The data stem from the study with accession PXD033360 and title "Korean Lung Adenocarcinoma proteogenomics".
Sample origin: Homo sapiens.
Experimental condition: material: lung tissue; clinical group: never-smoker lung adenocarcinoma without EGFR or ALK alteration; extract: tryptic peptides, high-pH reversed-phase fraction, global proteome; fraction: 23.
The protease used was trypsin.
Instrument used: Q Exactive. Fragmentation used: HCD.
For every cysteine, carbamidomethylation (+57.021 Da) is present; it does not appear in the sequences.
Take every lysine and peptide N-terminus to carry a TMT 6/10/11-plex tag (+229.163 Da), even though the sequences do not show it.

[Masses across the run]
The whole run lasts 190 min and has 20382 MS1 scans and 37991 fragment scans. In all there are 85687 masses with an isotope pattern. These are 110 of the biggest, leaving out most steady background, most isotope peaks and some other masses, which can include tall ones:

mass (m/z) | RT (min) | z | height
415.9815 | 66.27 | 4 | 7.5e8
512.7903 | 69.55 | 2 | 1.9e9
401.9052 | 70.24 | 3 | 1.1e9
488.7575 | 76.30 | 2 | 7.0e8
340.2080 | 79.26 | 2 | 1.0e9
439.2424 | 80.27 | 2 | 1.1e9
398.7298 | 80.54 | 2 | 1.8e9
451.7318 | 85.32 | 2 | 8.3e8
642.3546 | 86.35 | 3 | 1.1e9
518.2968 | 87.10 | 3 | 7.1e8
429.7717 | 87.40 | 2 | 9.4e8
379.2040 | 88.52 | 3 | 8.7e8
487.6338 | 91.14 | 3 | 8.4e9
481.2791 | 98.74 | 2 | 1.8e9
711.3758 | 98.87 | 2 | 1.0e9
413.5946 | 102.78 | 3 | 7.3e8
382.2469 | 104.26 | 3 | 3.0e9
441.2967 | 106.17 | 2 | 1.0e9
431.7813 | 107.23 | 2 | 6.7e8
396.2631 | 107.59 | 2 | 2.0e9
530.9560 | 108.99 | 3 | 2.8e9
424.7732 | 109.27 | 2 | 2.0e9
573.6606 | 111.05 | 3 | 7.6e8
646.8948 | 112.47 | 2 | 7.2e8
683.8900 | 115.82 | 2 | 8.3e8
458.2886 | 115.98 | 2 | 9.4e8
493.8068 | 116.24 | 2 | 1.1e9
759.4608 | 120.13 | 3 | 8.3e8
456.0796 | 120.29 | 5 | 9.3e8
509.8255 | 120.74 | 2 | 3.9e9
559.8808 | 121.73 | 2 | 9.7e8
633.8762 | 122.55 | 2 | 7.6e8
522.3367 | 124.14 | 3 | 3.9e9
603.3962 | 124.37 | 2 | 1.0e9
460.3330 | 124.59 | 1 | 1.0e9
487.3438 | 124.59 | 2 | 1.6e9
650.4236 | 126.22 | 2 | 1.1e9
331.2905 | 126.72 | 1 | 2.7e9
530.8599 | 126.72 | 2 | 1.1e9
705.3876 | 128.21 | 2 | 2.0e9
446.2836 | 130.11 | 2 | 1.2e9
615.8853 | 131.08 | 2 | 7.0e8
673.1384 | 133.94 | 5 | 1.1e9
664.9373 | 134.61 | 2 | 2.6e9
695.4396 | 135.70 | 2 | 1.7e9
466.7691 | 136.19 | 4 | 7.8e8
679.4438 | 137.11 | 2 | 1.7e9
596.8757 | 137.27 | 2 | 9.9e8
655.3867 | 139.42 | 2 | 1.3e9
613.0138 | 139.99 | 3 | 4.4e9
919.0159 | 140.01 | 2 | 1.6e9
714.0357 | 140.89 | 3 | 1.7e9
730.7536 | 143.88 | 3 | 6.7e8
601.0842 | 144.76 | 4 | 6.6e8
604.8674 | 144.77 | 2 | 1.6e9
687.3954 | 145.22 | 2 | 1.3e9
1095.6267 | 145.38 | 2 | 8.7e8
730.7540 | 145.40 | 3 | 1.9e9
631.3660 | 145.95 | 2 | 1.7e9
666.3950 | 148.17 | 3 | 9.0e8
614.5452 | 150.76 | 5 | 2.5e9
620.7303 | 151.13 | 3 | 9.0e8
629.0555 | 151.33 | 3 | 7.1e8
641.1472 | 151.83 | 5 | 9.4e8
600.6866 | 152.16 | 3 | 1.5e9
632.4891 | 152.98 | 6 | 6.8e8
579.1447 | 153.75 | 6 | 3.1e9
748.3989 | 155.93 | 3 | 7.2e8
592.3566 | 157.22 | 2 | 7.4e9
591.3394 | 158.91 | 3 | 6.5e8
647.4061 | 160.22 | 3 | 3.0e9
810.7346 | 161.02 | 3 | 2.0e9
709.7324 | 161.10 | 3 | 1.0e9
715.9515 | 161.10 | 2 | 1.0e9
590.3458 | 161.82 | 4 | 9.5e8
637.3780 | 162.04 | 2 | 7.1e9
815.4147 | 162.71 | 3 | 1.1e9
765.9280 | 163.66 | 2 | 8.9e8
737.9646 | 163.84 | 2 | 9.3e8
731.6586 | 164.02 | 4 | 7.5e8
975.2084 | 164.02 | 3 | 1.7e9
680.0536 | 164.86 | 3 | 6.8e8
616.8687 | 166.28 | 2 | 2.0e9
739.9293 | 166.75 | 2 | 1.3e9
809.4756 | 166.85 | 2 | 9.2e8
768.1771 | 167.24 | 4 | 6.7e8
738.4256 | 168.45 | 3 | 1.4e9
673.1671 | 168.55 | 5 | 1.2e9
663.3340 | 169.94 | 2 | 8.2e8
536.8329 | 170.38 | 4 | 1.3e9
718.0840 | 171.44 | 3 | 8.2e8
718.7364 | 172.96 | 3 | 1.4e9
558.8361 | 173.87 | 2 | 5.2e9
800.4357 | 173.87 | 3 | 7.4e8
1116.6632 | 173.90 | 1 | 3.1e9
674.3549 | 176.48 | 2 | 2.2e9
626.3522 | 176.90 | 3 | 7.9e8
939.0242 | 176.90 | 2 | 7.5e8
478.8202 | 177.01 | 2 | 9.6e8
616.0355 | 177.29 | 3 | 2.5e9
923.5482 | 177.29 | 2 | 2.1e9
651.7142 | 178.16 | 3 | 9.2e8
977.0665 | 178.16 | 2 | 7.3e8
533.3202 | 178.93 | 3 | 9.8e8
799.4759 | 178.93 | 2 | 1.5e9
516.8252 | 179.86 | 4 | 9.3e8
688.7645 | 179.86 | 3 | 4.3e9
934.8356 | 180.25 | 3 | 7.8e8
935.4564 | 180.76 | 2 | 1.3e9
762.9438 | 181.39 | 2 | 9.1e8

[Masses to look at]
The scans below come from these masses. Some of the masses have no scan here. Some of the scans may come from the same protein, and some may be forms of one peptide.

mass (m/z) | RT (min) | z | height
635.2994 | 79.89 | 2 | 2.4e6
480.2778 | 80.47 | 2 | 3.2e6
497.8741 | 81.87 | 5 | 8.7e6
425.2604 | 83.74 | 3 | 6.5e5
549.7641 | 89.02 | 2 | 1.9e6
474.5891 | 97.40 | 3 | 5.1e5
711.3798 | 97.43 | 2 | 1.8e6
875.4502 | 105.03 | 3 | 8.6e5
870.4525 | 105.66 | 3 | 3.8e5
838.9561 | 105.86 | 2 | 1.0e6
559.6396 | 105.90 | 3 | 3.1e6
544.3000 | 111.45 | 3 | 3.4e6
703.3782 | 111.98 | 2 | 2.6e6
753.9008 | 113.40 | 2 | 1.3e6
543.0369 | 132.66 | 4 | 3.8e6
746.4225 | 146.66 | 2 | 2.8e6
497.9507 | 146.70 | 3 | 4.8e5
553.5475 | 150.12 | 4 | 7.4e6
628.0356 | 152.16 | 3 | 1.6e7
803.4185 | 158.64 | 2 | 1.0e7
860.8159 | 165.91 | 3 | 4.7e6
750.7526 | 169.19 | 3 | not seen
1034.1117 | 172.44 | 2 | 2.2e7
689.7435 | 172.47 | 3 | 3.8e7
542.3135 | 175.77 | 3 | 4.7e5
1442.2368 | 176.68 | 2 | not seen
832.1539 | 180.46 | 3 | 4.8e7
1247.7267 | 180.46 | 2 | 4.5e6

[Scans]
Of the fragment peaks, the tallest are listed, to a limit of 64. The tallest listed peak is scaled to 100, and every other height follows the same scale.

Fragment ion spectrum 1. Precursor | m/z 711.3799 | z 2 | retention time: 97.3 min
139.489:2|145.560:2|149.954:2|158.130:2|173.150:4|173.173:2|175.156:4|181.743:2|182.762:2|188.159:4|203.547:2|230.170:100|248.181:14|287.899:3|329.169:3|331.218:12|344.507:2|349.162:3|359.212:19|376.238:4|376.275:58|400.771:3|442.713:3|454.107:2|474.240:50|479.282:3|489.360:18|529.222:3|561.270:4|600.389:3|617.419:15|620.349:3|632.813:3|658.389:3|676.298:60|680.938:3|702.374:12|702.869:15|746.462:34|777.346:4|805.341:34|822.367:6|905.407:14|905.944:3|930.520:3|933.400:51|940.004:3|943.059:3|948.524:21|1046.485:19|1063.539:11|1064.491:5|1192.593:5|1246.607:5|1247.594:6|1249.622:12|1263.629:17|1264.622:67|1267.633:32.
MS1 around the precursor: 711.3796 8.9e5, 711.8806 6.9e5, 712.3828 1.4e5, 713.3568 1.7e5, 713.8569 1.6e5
Ions assigned: 376.275 [y1], 489.360 [y2], 617.419 [y3], 746.462 [y4], 948.524 [y6], 1063.539 [y7], 359.212 [b1], 474.240 [b2], 561.270 [b3], 676.298 [b4], 805.341 [b5], 933.400 [b6], 1046.485 [b7], 600.389 [y3-NH3], 331.218 [a1], 777.346 [a5], 905.407 [a6], 702.374 [precursor-H2O++], 702.869 [precursor-NH3++], 230.170 [intact tag]
Candidate sequences: {"EDSDEQIK": "very strong"}

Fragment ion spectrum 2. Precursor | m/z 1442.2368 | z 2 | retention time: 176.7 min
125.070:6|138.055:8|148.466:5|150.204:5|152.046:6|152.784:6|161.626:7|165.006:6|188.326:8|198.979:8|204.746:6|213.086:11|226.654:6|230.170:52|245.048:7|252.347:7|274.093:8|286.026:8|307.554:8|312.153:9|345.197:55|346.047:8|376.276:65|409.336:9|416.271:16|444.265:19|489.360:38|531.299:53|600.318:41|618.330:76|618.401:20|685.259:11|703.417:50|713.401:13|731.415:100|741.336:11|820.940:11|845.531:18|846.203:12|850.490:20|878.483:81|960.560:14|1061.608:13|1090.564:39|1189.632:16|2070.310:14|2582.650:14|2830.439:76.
Ions assigned: 376.276 [y1], 489.360 [y2], 618.401 [y3], 845.531 [y5], 960.560 [y6], 1061.608 [y7], 345.197 [b1], 444.265 [b2], 531.299 [b3], 618.330 [b4], 731.415 [b5], 878.483 [b6], 1090.564 [b8], 1189.632 [b9], 600.318 [b4-H2O], 713.401 [b5-H2O], 416.271 [a2], 703.417 [a5], 850.490 [a6], 213.086 [PD internal], 230.170 [intact tag]
Candidate sequences: {"DVSSLFPDVVNCMQTDNLELK with an M+1 precursor": "strong"}

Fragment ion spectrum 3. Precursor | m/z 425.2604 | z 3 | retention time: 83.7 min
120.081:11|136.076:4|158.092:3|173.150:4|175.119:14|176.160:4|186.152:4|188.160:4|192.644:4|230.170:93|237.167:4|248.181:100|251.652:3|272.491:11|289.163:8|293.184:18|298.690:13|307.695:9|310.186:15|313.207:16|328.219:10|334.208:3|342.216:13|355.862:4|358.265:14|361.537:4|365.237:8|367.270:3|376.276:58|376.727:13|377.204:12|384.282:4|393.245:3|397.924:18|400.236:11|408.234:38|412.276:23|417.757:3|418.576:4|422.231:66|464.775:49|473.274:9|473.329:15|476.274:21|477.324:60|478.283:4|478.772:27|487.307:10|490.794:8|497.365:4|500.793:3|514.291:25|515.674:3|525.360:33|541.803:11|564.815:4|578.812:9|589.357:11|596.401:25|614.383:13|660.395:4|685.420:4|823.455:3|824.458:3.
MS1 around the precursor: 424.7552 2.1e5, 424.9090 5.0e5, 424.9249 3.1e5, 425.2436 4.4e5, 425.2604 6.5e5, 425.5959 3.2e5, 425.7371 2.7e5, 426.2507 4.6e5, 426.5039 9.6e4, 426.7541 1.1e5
Ions assigned: 376.276 [y1], 477.324 [y2], 614.383 [y3], 307.695 [y3++], 685.420 [y4], 377.204 [b1], 476.274 [b2], 589.357 [b3], 660.395 [b4], 358.265 [y1-H2O], 298.690 [y3-H2O++], 334.208 [y4-H2O++], 412.276 [b2-CH4SO], 525.360 [b3-CH4SO], 596.401 [b4-CH4SO], 230.170 [intact tag]
Candidate sequences: {"M(+15.99)VIAHTK": "very strong"}

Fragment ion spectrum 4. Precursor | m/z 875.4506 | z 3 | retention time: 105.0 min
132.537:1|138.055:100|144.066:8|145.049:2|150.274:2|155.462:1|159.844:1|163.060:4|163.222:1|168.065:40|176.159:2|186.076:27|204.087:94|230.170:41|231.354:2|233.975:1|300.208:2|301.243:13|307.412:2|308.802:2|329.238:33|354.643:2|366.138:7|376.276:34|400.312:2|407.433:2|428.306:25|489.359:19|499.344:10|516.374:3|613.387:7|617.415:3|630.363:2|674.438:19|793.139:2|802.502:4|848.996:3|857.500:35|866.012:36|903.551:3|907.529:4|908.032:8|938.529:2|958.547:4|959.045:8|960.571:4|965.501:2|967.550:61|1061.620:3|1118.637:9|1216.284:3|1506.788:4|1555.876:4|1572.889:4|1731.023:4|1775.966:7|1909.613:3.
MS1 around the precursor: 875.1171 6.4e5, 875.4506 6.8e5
Ions assigned: 376.276 [y1], 489.359 [y2], 617.415 [y3], 674.438 [y4], 802.502 [y5], 903.551 [y6], 960.571 [y7], 1061.620 [y8], 1118.637 [y9], 329.238 [b1], 428.306 [b2], 499.344 [b3], 613.387 [b4], 301.243 [a1], 400.312 [a2], 138.055 [oxonium HexNAc fragment], 144.066 [oxonium HexNAc fragment], 168.065 [oxonium HexNAc-2H2O], 186.076 [oxonium HexNAc-H2O], 204.087 [oxonium HexNAc], 366.138 [oxonium HexHexNAc], 866.012 [Y0++], 967.550 [Y1++], 1731.023 [Y0], 230.170 [intact tag]
Candidate sequences: {"VVAN(+892.32)GTGTQGQLK with an M+1 precursor": "strong"}

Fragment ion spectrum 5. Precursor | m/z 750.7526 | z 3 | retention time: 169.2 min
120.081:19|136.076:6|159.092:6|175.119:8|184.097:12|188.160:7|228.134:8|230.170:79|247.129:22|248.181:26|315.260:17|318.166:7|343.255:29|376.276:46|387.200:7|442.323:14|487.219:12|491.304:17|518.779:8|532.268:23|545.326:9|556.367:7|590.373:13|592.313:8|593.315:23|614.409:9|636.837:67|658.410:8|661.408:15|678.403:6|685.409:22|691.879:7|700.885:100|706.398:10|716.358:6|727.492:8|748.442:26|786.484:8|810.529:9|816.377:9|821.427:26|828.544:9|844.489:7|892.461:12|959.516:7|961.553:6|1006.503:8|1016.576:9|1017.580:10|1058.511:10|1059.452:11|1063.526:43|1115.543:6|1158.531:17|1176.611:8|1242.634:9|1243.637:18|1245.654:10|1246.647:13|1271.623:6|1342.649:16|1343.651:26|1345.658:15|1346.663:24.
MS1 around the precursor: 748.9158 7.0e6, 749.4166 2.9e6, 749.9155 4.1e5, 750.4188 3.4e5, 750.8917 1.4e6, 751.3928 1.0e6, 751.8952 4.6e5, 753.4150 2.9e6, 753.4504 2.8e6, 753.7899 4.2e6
Ions assigned: 376.276 [y1], 491.304 [y2], 590.373 [y3], 661.408 [y4], 748.442 [y5], 961.553 [y7], 593.315 [b3], 706.398 [b4], 821.427 [b5], 892.461 [b6], 1006.503 [b7], 1063.526 [b8], 1176.611 [b9], 678.403 [a4], 120.081 [immonium F], 230.170 [intact tag]
Candidate sequences: {"TFDIDANGILNVSAVDK": "very strong"}

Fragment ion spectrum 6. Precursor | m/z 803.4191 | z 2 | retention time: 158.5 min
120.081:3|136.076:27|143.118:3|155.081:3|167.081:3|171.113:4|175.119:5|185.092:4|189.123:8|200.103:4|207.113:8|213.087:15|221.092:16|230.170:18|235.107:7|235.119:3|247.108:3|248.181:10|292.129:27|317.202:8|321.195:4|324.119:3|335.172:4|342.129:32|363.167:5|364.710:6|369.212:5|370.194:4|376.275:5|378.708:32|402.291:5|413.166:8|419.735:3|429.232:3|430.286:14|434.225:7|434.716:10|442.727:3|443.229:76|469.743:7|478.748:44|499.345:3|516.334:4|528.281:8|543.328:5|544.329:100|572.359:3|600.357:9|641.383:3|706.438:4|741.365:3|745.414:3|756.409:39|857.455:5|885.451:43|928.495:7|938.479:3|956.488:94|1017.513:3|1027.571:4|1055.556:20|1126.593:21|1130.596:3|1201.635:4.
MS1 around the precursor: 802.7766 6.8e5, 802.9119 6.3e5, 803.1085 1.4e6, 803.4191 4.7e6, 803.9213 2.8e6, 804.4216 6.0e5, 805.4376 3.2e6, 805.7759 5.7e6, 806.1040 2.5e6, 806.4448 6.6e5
Ions assigned: 189.123 [y2], 317.202 [b1], 430.286 [b2], 544.329 [b3], 641.383 [b4], 756.409 [b5], 885.451 [b6], 956.488 [b7], 1055.556 [b8], 1126.593 [b9], 171.113 [y2-H2O], 938.479 [b7-H2O], 402.291 [a2], 516.334 [a3], 857.455 [a6], 928.495 [a7], 185.092 [PD-CO internal], 200.103 [GAA internal], 207.113 [AY-CO internal], 213.087 [PD internal], 221.092 [YG internal], 235.107 [AY internal], 292.129 [AYG internal], 324.119 [PDE-H2O internal], 342.129 [PDE internal], 363.167 [AYGA internal], 413.166 [PDEA internal], 136.076 [immonium Y], 230.170 [intact tag]
Candidate sequences: {"SINPDEAVAYGAAV": "very strong"}

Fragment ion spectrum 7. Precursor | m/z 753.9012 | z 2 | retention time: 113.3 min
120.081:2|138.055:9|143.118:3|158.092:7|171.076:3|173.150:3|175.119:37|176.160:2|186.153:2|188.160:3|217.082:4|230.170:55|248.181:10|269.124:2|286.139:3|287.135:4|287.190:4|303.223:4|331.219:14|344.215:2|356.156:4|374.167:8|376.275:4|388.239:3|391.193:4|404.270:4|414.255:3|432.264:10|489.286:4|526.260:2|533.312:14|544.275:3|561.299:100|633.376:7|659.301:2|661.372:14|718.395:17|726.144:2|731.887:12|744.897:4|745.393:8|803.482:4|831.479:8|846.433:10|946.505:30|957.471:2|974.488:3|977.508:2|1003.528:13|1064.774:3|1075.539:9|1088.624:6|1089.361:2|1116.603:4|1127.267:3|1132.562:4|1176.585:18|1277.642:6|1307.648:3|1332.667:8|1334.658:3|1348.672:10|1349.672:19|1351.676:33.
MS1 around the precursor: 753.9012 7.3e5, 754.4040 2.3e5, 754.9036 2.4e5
Ions assigned: 175.119 [y1], 391.193 [y3], 561.299 [y5], 846.433 [y8], 974.488 [y9], 1075.539 [y10], 1176.585 [y11], 331.219 [b1], 432.264 [b2], 533.312 [b3], 661.372 [b4], 718.395 [b5], 831.479 [b6], 946.505 [b7], 1003.528 [b8], 1116.603 [b9], 158.092 [y1-NH3], 287.135 [y2-NH3], 374.167 [y3-NH3], 544.275 [y5-NH3], 659.301 [y6-NH3], 957.471 [y9-NH3], 414.255 [b2-H2O], 303.223 [a1], 404.270 [a2], 633.376 [a4], 803.482 [a6], 744.897 [precursor-H2O++], 745.393 [precursor-NH3++], 217.082 [SE internal], 286.139 [GLD internal], 230.170 [intact tag]
Candidate sequences: {"TTTQGLDGLSER": "very strong"}

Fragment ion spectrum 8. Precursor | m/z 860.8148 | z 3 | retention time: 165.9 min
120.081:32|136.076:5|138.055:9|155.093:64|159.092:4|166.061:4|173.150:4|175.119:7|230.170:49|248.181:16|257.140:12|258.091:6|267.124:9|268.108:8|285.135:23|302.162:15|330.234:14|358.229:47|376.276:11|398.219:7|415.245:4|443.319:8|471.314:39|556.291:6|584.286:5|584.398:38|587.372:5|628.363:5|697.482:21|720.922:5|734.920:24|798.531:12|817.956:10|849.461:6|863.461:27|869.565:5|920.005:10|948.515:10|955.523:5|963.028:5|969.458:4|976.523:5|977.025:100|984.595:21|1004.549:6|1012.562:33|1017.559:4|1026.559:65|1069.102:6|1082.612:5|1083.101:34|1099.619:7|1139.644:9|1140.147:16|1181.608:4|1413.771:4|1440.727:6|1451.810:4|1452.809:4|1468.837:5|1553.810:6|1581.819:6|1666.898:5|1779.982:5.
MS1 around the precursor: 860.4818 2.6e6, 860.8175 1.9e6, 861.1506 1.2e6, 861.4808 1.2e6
Ions assigned: 358.229 [b1], 471.314 [b2], 584.398 [b3], 697.482 [b4], 798.531 [b5], 869.565 [b6], 984.595 [b7], 1099.619 [b8], 628.363 [b9++], 1468.837 [b11], 734.920 [b11++], 863.461 [b13++], 920.005 [b14++], 948.515 [b15++], 977.025 [b16++], 1026.559 [b17++], 1083.101 [b18++], 1139.644 [b19++], 285.135 [y2-H2O], 398.219 [y3-H2O], 1451.810 [b11-NH3], 1017.559 [b17-H2O++], 330.234 [a1], 443.319 [a2], 258.091 [PC internal], 584.286 [PCIGGV internal], 120.081 [immonium F], 230.170 [intact tag], 1140.147 [b19++ M+1], 1452.809 [b11-NH3 M+1]
Candidate sequences: {"QLLLTADDRVNPCIGGVILFH": "strong"}

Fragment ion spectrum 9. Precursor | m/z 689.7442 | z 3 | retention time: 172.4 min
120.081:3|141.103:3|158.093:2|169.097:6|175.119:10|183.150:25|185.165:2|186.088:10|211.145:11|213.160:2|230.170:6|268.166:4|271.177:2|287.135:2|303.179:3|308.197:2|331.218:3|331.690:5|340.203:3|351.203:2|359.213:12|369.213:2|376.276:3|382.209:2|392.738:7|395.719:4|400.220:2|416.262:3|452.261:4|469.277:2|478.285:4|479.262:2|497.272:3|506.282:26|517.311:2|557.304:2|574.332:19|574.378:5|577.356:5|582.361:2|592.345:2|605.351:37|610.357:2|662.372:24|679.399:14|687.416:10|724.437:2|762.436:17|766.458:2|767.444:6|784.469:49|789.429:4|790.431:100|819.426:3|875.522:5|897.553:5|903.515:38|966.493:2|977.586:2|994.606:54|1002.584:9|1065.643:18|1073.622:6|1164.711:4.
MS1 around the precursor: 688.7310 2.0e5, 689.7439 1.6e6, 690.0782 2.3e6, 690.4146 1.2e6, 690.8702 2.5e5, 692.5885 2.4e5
Ions assigned: 175.119 [y1], 416.262 [y4], 517.311 [y5], 574.332 [y6], 687.416 [y7], 784.469 [y8], 392.738 [y8++], 897.553 [y9], 994.606 [y10], 1065.643 [y11], 1164.711 [y12], 359.213 [b1], 506.282 [b2], 605.351 [b3], 662.372 [b4], 790.431 [b5], 903.515 [b6], 1002.584 [b7], 1073.622 [b8], 158.093 [y1-NH3], 271.177 [y2-NH3], 557.304 [y6-NH3], 766.458 [y8-H2O], 767.444 [y8-NH3], 977.586 [y10-NH3], 331.218 [a1], 478.285 [a2], 577.356 [a3], 762.436 [a5], 875.522 [a6], 141.103 [AP-CO internal], 169.097 [AP internal], 183.150 [PL-CO internal], 185.165 [LV-CO internal], 186.088 [GQ internal], 211.145 [PL internal], 213.160 [LV internal], 268.166 [VAP internal], 287.135 [GTGA internal], 308.197 [PLP internal], 369.213 [PLGT internal], 497.272 [PLGTGA internal], 120.081 [immonium F], 230.170 [intact tag]
Candidate sequences: {"EFVGQLVAPLPLGTGALR": "very strong"}

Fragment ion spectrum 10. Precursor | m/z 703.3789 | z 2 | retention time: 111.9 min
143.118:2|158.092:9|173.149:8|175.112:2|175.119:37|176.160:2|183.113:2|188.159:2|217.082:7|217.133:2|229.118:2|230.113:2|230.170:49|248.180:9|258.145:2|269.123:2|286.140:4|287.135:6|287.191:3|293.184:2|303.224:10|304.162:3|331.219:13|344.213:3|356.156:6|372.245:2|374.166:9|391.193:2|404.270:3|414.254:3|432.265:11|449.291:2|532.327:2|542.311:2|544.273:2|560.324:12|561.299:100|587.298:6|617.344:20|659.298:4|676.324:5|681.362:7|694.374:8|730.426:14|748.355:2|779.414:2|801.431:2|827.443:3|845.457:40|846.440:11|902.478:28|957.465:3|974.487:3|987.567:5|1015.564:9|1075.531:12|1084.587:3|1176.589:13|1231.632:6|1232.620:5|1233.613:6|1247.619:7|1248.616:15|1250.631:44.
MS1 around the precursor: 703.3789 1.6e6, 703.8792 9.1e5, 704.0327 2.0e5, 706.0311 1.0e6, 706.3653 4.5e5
Against scan 7, the neutral mass is about 101.04 Da lighter. The peaks in common include scan 7's b1, b2, y1, y3, y5, y8, y9 and y10. Shifted by that mass: that scan's b4 to 560.324 (b3 here), b5 to 617.344 (b4 here), b6 to 730.426 (b5 here), b7 to 845.457 (b6 here), b8 to 902.478 (b7 here).
Ions assigned: 175.119 [y1], 304.162 [y2], 391.193 [y3], 561.299 [y5], 676.324 [y6], 846.440 [y8], 974.487 [y9], 1075.531 [y10], 331.219 [b1], 432.265 [b2], 560.324 [b3], 617.344 [b4], 730.426 [b5], 845.457 [b6], 902.478 [b7], 1015.564 [b8], 1231.632 [b10], 158.092 [y1-NH3], 287.135 [y2-NH3], 374.166 [y3-NH3], 544.273 [y5-NH3], 659.298 [y6-NH3], 957.465 [y9-NH3], 414.254 [b2-H2O], 542.311 [b3-H2O], 827.443 [b6-H2O], 1084.587 [b9-H2O], 303.224 [a1], 404.270 [a2], 532.327 [a3], 987.567 [a8], 694.374 [precursor-H2O++], 217.082 [SE internal], 229.118 [LD internal], 230.113 [TQ internal], 258.145 [GLS internal], 286.140 [GLD internal], 230.170 [intact tag]
Candidate sequences: {"TTQGLDGLSER": "very strong"}

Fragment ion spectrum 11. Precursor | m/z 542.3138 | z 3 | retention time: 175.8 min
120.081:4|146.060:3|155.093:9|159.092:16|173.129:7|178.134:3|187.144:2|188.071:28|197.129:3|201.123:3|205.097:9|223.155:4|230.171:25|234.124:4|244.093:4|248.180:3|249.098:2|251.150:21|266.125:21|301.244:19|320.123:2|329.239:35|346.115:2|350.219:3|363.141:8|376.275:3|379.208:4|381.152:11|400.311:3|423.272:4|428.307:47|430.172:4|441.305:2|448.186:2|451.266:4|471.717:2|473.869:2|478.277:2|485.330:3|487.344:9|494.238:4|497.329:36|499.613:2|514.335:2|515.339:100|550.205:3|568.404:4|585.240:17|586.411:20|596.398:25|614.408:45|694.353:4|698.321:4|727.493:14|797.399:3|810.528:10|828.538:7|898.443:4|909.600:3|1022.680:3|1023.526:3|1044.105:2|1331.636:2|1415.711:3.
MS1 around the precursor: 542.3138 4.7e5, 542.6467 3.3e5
Ions assigned: 205.097 [y1], 320.123 [y2], 448.186 [y3], 585.240 [y4], 698.321 [y5], 797.399 [y6], 898.443 [y7], 329.239 [b1], 428.307 [b2], 515.339 [b3], 614.408 [b4], 727.493 [b5], 828.538 [b6], 430.172 [y3-H2O], 497.329 [b3-H2O], 596.398 [b4-H2O], 810.528 [b6-H2O], 909.600 [b7-H2O], 1022.680 [b8-H2O], 301.244 [a1], 400.311 [a2], 487.344 [a3], 586.411 [a4], 173.129 [TV-CO internal], 201.123 [TV internal], 223.155 [LH-CO internal], 244.093 [QD internal], 251.150 [LH internal], 266.125 [HQ internal], 350.219 [VLH internal], 379.208 [LHQ internal], 381.152 [HQD internal], 451.266 [TVLH internal], 478.277 [VLHQ internal], 494.238 [LHQD internal], 159.092 [immonium W], 230.171 [intact tag]
Candidate sequences: {"VVSVLTVLHQDW": "very strong"}

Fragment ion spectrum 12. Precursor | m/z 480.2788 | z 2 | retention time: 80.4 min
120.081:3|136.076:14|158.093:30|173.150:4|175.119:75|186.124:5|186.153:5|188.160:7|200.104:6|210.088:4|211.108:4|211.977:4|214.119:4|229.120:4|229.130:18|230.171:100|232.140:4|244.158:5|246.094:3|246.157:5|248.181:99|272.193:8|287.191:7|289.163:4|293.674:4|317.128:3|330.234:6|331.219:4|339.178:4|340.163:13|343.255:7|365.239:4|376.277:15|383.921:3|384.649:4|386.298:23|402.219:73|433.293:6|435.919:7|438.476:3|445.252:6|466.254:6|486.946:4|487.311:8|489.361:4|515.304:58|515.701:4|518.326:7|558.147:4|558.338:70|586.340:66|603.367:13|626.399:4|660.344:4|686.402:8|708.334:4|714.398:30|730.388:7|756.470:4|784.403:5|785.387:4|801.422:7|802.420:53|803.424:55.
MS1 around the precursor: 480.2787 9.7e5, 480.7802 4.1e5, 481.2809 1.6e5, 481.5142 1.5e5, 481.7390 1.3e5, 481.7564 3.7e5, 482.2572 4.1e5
Ions assigned: 175.119 [y1], 246.157 [y2], 445.252 [y4], 558.338 [y5], 287.191 [b1], 402.219 [b2], 515.304 [b3], 586.340 [b4], 714.398 [b5], 158.093 [y1-NH3], 229.130 [y2-NH3], 487.311 [a3], 686.402 [a5], 200.104 [AQ internal], 229.120 [DI internal], 230.171 [intact tag]
Candidate sequences: {"GDIAQAR": "very strong"}

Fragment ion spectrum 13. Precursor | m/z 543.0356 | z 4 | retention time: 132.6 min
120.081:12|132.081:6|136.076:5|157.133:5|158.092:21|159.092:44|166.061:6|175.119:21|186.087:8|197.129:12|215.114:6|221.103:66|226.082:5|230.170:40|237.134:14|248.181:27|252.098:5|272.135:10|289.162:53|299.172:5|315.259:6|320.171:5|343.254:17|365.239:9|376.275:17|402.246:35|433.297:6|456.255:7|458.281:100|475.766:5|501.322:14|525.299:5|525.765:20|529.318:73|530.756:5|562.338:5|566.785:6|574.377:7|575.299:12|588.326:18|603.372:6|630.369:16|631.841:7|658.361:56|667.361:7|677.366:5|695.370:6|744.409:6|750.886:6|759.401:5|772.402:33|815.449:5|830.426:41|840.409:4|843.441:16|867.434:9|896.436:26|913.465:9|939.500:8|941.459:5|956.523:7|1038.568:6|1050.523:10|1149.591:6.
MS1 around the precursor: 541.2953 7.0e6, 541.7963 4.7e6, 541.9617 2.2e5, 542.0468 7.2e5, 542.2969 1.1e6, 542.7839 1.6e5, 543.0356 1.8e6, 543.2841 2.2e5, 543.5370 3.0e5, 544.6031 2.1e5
Ions assigned: 175.119 [y1], 289.162 [y3], 402.246 [y4], 588.326 [y5], 830.426 [y8], 343.254 [b1], 458.281 [b2], 529.318 [b3], 658.361 [b4], 772.402 [b5], 843.441 [b6], 956.523 [b7], 158.092 [y1-NH3], 215.114 [y2-NH3], 272.135 [y3-NH3], 913.465 [y9-CH4SO], 1050.523 [y10-CH4SO], 1149.591 [y11-CH4SO], 939.500 [b7-NH3], 1038.568 [b8-NH3], 315.259 [a1], 501.322 [a3], 630.369 [a4], 744.409 [a5], 815.449 [a6], 186.087 [NA internal], 237.134 [VH internal], 299.172 [NAI internal], 159.092 [immonium W], 230.170 [intact tag]
Candidate sequences: {"LDAENAIVHM(+15.99)GGQWLGGR": "strong"}

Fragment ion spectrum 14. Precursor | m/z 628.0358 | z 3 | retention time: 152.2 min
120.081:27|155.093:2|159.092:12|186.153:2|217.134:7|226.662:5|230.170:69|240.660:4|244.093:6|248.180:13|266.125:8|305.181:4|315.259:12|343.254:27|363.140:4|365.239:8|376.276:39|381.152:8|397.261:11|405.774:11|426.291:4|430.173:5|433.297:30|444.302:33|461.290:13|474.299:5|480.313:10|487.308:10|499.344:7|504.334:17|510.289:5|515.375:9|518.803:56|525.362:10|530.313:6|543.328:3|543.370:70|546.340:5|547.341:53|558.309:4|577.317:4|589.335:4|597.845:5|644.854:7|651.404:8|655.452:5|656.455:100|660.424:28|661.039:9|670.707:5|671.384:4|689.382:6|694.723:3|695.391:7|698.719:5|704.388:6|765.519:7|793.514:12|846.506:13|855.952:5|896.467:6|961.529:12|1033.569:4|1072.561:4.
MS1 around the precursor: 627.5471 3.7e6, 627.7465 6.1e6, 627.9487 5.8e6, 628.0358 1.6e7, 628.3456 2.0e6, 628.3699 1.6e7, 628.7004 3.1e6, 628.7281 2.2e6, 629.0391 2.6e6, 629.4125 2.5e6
Ions assigned: 376.276 [y1], 433.297 [y2], 547.341 [y3], 660.424 [y4], 846.506 [y5], 961.529 [y6], 343.254 [b1], 444.302 [b2], 543.370 [b3], 656.455 [b4], 793.514 [b5], 397.261 [b5++], 461.290 [b6++], 518.803 [b7++], 530.313 [y3-NH3], 1072.561 [y7-NH3], 426.291 [b2-H2O], 525.362 [b3-H2O], 510.289 [b7-NH3++], 315.259 [a1], 515.375 [a3], 765.519 [a5], 244.093 [QD internal], 266.125 [HQ internal], 381.152 [HQD internal], 430.173 [QDW internal], 159.092 [immonium W], 230.170 [intact tag]
Candidate sequences: {"LTVLHQDWLNGK": "very strong"}

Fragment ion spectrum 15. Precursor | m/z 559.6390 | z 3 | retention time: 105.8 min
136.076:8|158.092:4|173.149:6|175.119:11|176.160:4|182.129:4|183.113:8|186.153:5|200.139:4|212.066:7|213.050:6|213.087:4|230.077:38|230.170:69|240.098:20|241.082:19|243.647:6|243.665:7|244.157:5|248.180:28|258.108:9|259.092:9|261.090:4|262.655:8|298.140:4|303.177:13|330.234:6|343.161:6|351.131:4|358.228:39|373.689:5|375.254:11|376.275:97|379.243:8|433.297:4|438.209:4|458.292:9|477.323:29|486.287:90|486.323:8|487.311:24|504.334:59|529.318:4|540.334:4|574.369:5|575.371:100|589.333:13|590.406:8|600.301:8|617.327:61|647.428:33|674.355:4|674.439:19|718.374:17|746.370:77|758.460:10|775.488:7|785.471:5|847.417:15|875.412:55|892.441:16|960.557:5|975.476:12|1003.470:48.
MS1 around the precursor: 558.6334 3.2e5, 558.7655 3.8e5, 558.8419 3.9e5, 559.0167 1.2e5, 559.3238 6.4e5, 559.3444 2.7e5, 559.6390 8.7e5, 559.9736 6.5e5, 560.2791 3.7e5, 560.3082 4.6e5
Ions assigned: 376.275 [y1], 504.334 [y2], 575.371 [y3], 674.439 [y4], 358.228 [b1], 486.287 [b2], 617.327 [b3], 746.370 [b4], 875.412 [b5], 1003.470 [b6], 486.323 [y2-H2O], 487.311 [y2-NH3], 244.157 [y2-NH3++], 785.471 [y5-NH3], 600.301 [b3-NH3], 330.234 [a1], 458.292 [a2], 589.333 [a3], 718.374 [a4], 847.417 [a5], 975.476 [a6], 240.098 [EQ-H2O internal], 241.082 [EE-H2O internal], 258.108 [EQ internal], 259.092 [EE internal], 261.090 [ME internal], 230.170 [intact tag]
Candidate sequences: {"QQMEEQVAQK": "very strong"}

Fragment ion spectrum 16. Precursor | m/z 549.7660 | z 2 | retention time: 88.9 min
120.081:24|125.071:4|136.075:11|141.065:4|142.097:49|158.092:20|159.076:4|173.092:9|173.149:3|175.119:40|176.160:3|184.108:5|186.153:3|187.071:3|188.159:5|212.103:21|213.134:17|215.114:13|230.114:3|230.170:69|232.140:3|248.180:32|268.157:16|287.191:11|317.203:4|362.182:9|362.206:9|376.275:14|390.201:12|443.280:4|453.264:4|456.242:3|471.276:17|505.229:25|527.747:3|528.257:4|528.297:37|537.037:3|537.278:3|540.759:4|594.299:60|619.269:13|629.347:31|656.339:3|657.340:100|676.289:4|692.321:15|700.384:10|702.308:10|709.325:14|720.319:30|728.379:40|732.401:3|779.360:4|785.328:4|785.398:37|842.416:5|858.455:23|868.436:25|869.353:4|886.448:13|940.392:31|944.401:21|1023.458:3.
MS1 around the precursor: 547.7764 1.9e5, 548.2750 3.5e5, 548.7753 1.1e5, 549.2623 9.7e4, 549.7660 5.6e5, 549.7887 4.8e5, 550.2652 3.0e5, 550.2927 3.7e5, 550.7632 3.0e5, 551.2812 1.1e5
Ions assigned: 175.119 [y1], 232.140 [y2], 537.278 [y5], 594.299 [y6], 709.325 [y7], 390.201 [b1], 505.229 [b2], 619.269 [b4], 720.319 [b5], 158.092 [y1-NH3], 215.114 [y2-NH3], 362.182 [y3-NH3], 702.308 [b5-H2O], 362.206 [a1], 692.321 [a5], 540.759 [precursor-H2O++], 120.081 [immonium F], 230.170 [intact tag]
Candidate sequences: {"CDGGTFGR": "very strong"}

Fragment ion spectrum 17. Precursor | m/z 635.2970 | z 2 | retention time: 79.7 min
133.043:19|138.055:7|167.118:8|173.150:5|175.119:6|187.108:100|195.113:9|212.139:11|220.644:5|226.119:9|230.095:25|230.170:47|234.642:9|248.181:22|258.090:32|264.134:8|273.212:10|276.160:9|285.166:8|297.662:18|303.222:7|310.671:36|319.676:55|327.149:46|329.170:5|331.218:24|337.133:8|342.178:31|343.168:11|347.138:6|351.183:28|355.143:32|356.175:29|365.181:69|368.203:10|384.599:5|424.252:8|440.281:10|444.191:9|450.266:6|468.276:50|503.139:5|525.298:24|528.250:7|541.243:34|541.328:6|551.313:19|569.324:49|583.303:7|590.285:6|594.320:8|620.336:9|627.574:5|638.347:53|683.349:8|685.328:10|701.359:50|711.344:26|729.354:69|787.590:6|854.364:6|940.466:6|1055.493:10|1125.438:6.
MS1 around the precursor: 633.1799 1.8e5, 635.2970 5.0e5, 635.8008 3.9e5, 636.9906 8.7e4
Ions assigned: 187.108 [y2], 347.138 [y3], 444.191 [y4], 541.243 [y5], 331.218 [b1], 468.276 [b2], 569.324 [b3], 729.354 [b4], 365.181 [b4++], 450.266 [b2-H2O], 551.313 [b3-H2O], 711.344 [b4-H2O], 356.175 [b4-H2O++], 303.222 [a1], 440.281 [a2], 541.328 [a3], 701.359 [a4], 355.143 [CPP internal], 133.043 [immonium C(cam)], 230.170 [intact tag]
Candidate sequences: {"THTCPPCPA": "very strong"}

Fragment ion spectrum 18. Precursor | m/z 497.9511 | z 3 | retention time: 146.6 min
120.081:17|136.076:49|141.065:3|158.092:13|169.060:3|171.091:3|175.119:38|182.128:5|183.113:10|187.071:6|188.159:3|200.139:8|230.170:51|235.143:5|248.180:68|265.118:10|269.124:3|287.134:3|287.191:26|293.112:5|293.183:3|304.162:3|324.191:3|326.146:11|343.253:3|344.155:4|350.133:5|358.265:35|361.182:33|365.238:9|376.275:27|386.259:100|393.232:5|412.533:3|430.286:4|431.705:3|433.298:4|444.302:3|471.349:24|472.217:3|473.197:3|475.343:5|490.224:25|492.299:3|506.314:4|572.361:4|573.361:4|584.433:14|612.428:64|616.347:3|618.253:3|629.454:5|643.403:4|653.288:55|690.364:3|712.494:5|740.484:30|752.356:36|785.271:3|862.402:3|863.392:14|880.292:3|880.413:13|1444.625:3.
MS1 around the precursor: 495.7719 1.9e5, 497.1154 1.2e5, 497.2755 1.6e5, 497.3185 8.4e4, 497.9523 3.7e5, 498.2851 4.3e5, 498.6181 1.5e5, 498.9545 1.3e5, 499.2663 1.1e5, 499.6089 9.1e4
Ions assigned: 175.119 [y1], 304.162 [y2], 361.182 [y3], 490.224 [y4], 653.288 [y5], 752.356 [y6], 880.413 [y7], 287.191 [b1], 386.259 [b2], 612.428 [b4], 740.484 [b5], 158.092 [y1-NH3], 287.134 [y2-NH3], 344.155 [y3-NH3], 472.217 [y4-H2O], 473.197 [y4-NH3], 862.402 [y7-H2O], 863.392 [y7-NH3], 431.705 [y7-H2O++], 358.265 [a2], 471.349 [a3], 584.433 [a4], 712.494 [a5], 169.060 [EG-H2O internal], 187.071 [EG internal], 265.118 [YE-CO internal], 293.112 [YE internal], 350.133 [YEG internal], 136.076 [immonium Y], 230.170 [intact tag]
Candidate sequences: {"GVLIQVYEGER": "very strong"}

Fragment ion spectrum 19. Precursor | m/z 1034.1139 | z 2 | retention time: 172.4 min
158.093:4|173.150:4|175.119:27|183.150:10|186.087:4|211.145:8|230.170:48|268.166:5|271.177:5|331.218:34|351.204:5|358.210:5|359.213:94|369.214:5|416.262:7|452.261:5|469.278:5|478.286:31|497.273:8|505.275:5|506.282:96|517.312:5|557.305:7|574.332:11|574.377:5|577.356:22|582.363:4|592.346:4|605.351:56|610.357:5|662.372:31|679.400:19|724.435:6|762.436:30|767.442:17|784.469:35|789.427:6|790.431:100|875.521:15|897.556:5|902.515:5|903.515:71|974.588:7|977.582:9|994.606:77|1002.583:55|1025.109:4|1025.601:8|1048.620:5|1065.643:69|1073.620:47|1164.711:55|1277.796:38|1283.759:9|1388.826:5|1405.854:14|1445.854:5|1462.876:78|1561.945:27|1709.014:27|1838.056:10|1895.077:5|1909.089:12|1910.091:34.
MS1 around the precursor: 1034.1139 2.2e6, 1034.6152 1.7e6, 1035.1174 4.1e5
Same neutral mass as scan 9, at another charge and at about the same time. The peaks in common include scan 9's y4, y5, y6, y8, y9, y10, y11 and y12.
Ions assigned: 175.119 [y1], 416.262 [y4], 517.312 [y5], 574.332 [y6], 784.469 [y8], 897.556 [y9], 994.606 [y10], 1065.643 [y11], 1164.711 [y12], 1277.796 [y13], 1405.854 [y14], 1462.876 [y15], 1561.945 [y16], 359.213 [b1], 506.282 [b2], 605.351 [b3], 662.372 [b4], 790.431 [b5], 903.515 [b6], 1002.583 [b7], 1073.620 [b8], 1283.759 [b10], 158.093 [y1-NH3], 271.177 [y2-NH3], 557.305 [y6-NH3], 767.442 [y8-NH3], 977.582 [y10-NH3], 1048.620 [y11-NH3], 1388.826 [y14-NH3], 1445.854 [y15-NH3], 331.218 [a1], 478.286 [a2], 577.356 [a3], 762.436 [a5], 875.521 [a6], 974.588 [a7], 1025.109 [precursor-H2O++], 1025.601 [precursor-NH3++], 183.150 [PL-CO internal], 186.087 [GQ internal], 211.145 [PL internal], 268.166 [VAP internal], 369.214 [PLGT internal], 497.273 [PLGTGA internal], 230.170 [intact tag]
Candidate sequences: {"EFVGQLVAPLPLGTGALR": "very strong"}

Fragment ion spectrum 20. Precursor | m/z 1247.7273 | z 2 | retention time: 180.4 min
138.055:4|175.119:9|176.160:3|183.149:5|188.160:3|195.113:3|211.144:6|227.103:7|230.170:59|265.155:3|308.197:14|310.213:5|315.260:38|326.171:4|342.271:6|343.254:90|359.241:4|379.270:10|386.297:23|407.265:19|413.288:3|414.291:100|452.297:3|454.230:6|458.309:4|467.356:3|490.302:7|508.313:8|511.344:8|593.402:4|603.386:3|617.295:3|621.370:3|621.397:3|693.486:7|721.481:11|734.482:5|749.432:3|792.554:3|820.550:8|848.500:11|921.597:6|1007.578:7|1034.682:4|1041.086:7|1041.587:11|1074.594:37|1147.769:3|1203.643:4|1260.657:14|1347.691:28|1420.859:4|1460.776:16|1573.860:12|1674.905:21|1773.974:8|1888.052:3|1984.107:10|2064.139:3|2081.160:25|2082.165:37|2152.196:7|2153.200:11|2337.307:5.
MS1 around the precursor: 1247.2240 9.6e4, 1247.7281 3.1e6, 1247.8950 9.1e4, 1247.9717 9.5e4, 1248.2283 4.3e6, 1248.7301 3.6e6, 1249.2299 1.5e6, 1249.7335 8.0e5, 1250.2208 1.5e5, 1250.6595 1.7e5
Ions assigned: 175.119 [y1], 359.241 [y3], 458.309 [y4], 621.370 [y5], 749.432 [y6], 848.500 [y7], 1074.594 [y9], 1203.643 [y10], 1260.657 [y11], 1347.691 [y12], 1460.776 [y13], 1573.860 [y14], 1674.905 [y15], 1773.974 [y16], 1984.107 [y18], 2081.160 [y19], 1041.086 [y19++], 2152.196 [y20], 343.254 [b1], 414.291 [b2], 511.344 [b3], 721.481 [b5], 820.550 [b6], 921.597 [b7], 1034.682 [b8], 1147.769 [b9], 1420.859 [b12], 2064.139 [y19-NH3], 315.260 [a1], 386.297 [a2], 693.486 [a5], 792.554 [a6], 183.149 [PL-CO internal], 195.113 [PP internal], 211.144 [PL internal], 227.103 [EP internal], 308.197 [PPL internal], 310.213 [PLV internal], 326.171 [PEV internal], 407.265 [PPLV internal], 454.230 [PEVQ internal], 508.313 [PPLVT internal], 617.295 [PEVQY internal], 621.397 [PPLVTL internal], 230.170 [intact tag], 1041.587 [y19++ M+1], 2082.165 [y19 M+1], 2153.200 [y20 M+1]
Candidate sequences: {"LAPPLVTLLSGEPEVQYVALR": "very strong"}

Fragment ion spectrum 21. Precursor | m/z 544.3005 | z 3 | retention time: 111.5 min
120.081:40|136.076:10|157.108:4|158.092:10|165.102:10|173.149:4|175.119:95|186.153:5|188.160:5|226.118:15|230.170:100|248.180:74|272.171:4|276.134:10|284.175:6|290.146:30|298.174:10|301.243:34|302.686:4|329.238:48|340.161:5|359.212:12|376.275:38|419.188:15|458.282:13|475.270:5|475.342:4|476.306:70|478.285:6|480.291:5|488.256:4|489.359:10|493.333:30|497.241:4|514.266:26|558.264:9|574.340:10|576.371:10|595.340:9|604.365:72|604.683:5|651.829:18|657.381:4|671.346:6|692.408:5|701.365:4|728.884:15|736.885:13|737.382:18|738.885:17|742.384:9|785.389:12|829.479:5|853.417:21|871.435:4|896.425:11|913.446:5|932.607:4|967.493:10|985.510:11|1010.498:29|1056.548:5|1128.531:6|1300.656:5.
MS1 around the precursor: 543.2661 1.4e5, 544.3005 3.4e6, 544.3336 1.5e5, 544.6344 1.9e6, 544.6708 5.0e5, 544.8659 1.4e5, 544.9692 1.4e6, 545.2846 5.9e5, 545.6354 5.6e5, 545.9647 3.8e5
Ions assigned: 175.119 [y1], 290.146 [y2], 419.188 [y3], 514.266 [y8++], 651.829 [y10++], 329.238 [b1], 476.306 [b2], 604.365 [b3], 829.479 [b5], 728.884 [b10++], 157.108 [y1-H2O], 158.092 [y1-NH3], 558.264 [y4-NH3], 671.346 [y5-NH3], 785.389 [y6-NH3], 913.446 [y7-NH3], 1010.498 [y8-NH3], 301.243 [a1], 576.371 [a3], 226.118 [QP internal], 276.134 [FQ internal], 340.161 [PQN internal], 120.081 [immonium F], 230.170 [intact tag]
Candidate sequences: {"VFQPQNLREDR": "very strong"}

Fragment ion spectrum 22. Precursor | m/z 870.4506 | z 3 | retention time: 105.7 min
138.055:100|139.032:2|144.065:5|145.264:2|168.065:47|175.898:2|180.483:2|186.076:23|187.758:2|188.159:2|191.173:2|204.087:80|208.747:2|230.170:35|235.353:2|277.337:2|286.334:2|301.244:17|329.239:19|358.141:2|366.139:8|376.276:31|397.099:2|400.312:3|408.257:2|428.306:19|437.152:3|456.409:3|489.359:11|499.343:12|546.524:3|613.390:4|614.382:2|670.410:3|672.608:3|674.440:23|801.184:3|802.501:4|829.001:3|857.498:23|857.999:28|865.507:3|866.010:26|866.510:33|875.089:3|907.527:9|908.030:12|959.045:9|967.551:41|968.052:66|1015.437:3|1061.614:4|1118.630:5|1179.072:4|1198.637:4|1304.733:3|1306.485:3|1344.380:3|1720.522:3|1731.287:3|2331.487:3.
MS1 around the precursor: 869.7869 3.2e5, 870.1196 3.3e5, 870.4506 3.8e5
Ions assigned: 376.276 [y1], 489.359 [y2], 674.440 [y4], 802.501 [y5], 1061.614 [y8], 1118.630 [y9], 329.239 [b1], 428.306 [b2], 499.343 [b3], 613.390 [b4], 670.410 [b5], 301.244 [a1], 400.312 [a2], 138.055 [oxonium HexNAc fragment], 144.065 [oxonium HexNAc fragment], 168.065 [oxonium HexNAc-2H2O], 186.076 [oxonium HexNAc-H2O], 204.087 [oxonium HexNAc], 366.139 [oxonium HexHexNAc], 866.010 [Y0++], 967.551 [Y1++], 230.170 [intact tag], 866.510 [Y0++ M+1], 968.052 [Y1++ M+1]
Candidate sequences: {"VVANGTGTQGQLK carrying about 876 Da of N-glycan of unsettled composition, taking the precursor as the M+2 isotope peak": "strong"}

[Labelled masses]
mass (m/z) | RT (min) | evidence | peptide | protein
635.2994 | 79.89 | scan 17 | THTCPPCPA | Immunoglobulin gamma-1 heavy chain (P0DOX5) (or a close relative)
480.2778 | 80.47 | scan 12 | GDIAQAR | BMP1 (or a close relative)
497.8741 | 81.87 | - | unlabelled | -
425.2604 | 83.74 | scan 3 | M(+15.99)VIAHTK | GUSB
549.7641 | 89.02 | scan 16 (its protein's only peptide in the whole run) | CDGGTFGR | MUC4 (rests on one peptide)
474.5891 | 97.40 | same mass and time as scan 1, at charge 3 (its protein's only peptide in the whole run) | EDSDEQIK | UACA (rests on one peptide)
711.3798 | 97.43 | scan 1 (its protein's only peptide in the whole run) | EDSDEQIK | UACA (rests on one peptide)
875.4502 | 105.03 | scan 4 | VVAN(+892.32)GTGTQGQLK with an M+1 precursor | GUSB
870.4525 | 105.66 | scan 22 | VVANGTGTQGQLK, glycosylated (about 876 Da of glycan, composition uncertain), taking the precursor as the M+2 isotope peak | GUSB
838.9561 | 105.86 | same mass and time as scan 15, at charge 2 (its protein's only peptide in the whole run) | QQMEEQVAQK | SWAP70 (rests on one peptide)
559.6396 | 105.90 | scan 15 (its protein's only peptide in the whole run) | QQMEEQVAQK | SWAP70 (rests on one peptide)
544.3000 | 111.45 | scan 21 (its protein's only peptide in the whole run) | VFQPQNLREDR | PARS2 (rests on one peptide)
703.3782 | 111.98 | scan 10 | TTQGLDGLSER | ALDOA (or a close relative)
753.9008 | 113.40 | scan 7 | TTTQGLDGLSER | ALDOA (or a close relative)
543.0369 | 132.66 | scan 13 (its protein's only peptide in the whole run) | LDAENAIVHM(+15.99)GGQWLGGR | TIAL1 (rests on one peptide)
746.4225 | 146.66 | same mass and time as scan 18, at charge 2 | GVLIQVYEGER | HSPA8 (or a close relative)
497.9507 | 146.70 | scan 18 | GVLIQVYEGER | HSPA8 (or a close relative)
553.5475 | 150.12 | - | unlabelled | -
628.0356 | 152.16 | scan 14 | LTVLHQDWLNGK | Immunoglobulin gamma-1 heavy chain (P0DOX5) (or a close relative)
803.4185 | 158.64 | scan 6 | SINPDEAVAYGAAV | HSPA8 (or a close relative)
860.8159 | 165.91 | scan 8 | QLLLTADDRVNPCIGGVILFH | ALDOA
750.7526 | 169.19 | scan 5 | TFDIDANGILNVSAVDK | HSPA8
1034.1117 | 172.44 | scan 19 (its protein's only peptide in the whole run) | EFVGQLVAPLPLGTGALR | VWA1 (rests on one peptide)
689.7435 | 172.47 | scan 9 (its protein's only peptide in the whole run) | EFVGQLVAPLPLGTGALR | VWA1 (rests on one peptide)
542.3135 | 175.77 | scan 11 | VVSVLTVLHQDW | Immunoglobulin gamma-1 heavy chain (P0DOX5) (or a close relative)
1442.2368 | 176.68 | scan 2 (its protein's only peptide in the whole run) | DVSSLFPDVVNCMQTDNLELK with an M+1 precursor | AP2B1 (rests on one peptide)
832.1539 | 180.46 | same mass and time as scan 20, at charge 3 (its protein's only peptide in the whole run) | LAPPLVTLLSGEPEVQYVALR | AP2B1 (rests on one peptide)
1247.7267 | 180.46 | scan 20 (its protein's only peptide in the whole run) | LAPPLVTLLSGEPEVQYVALR | AP2B1 (rests on one peptide)

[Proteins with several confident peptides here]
- Scans 2 and 20: 2 peptides of AP-2 complex subunit beta (AP2B1, P63010). These scans cover residues 46-66 and 284-304 of its 937 residues.
- Scans 3, 4 and 22: 2 peptides of Beta-glucuronidase (GUSB, P08236). These scans cover residues 269-281 and 465-471 of its 651 residues.
- Scans 5, 6 and 18: 3 peptides of Heat shock cognate 71 kDa protein (HSPA8, P11142). These scans cover residues 362-375, 437-447 and 477-493 of its 646 residues. 2 of the peptides could also come from a close relative.
- Scans 7, 8 and 10: 3 peptides of Fructose-bisphosphate aldolase A (ALDOA, P04075). These scans cover residues 61-81 and 123-134 of its 364 residues. 2 of the peptides could also come from a close relative.
- Scans 11, 14 and 17: 3 peptides of Immunoglobulin gamma-1 heavy chain (P0DOX5). These scans cover residues 225-233 and 304-319 of its 449 residues. Each could also come from a close relative.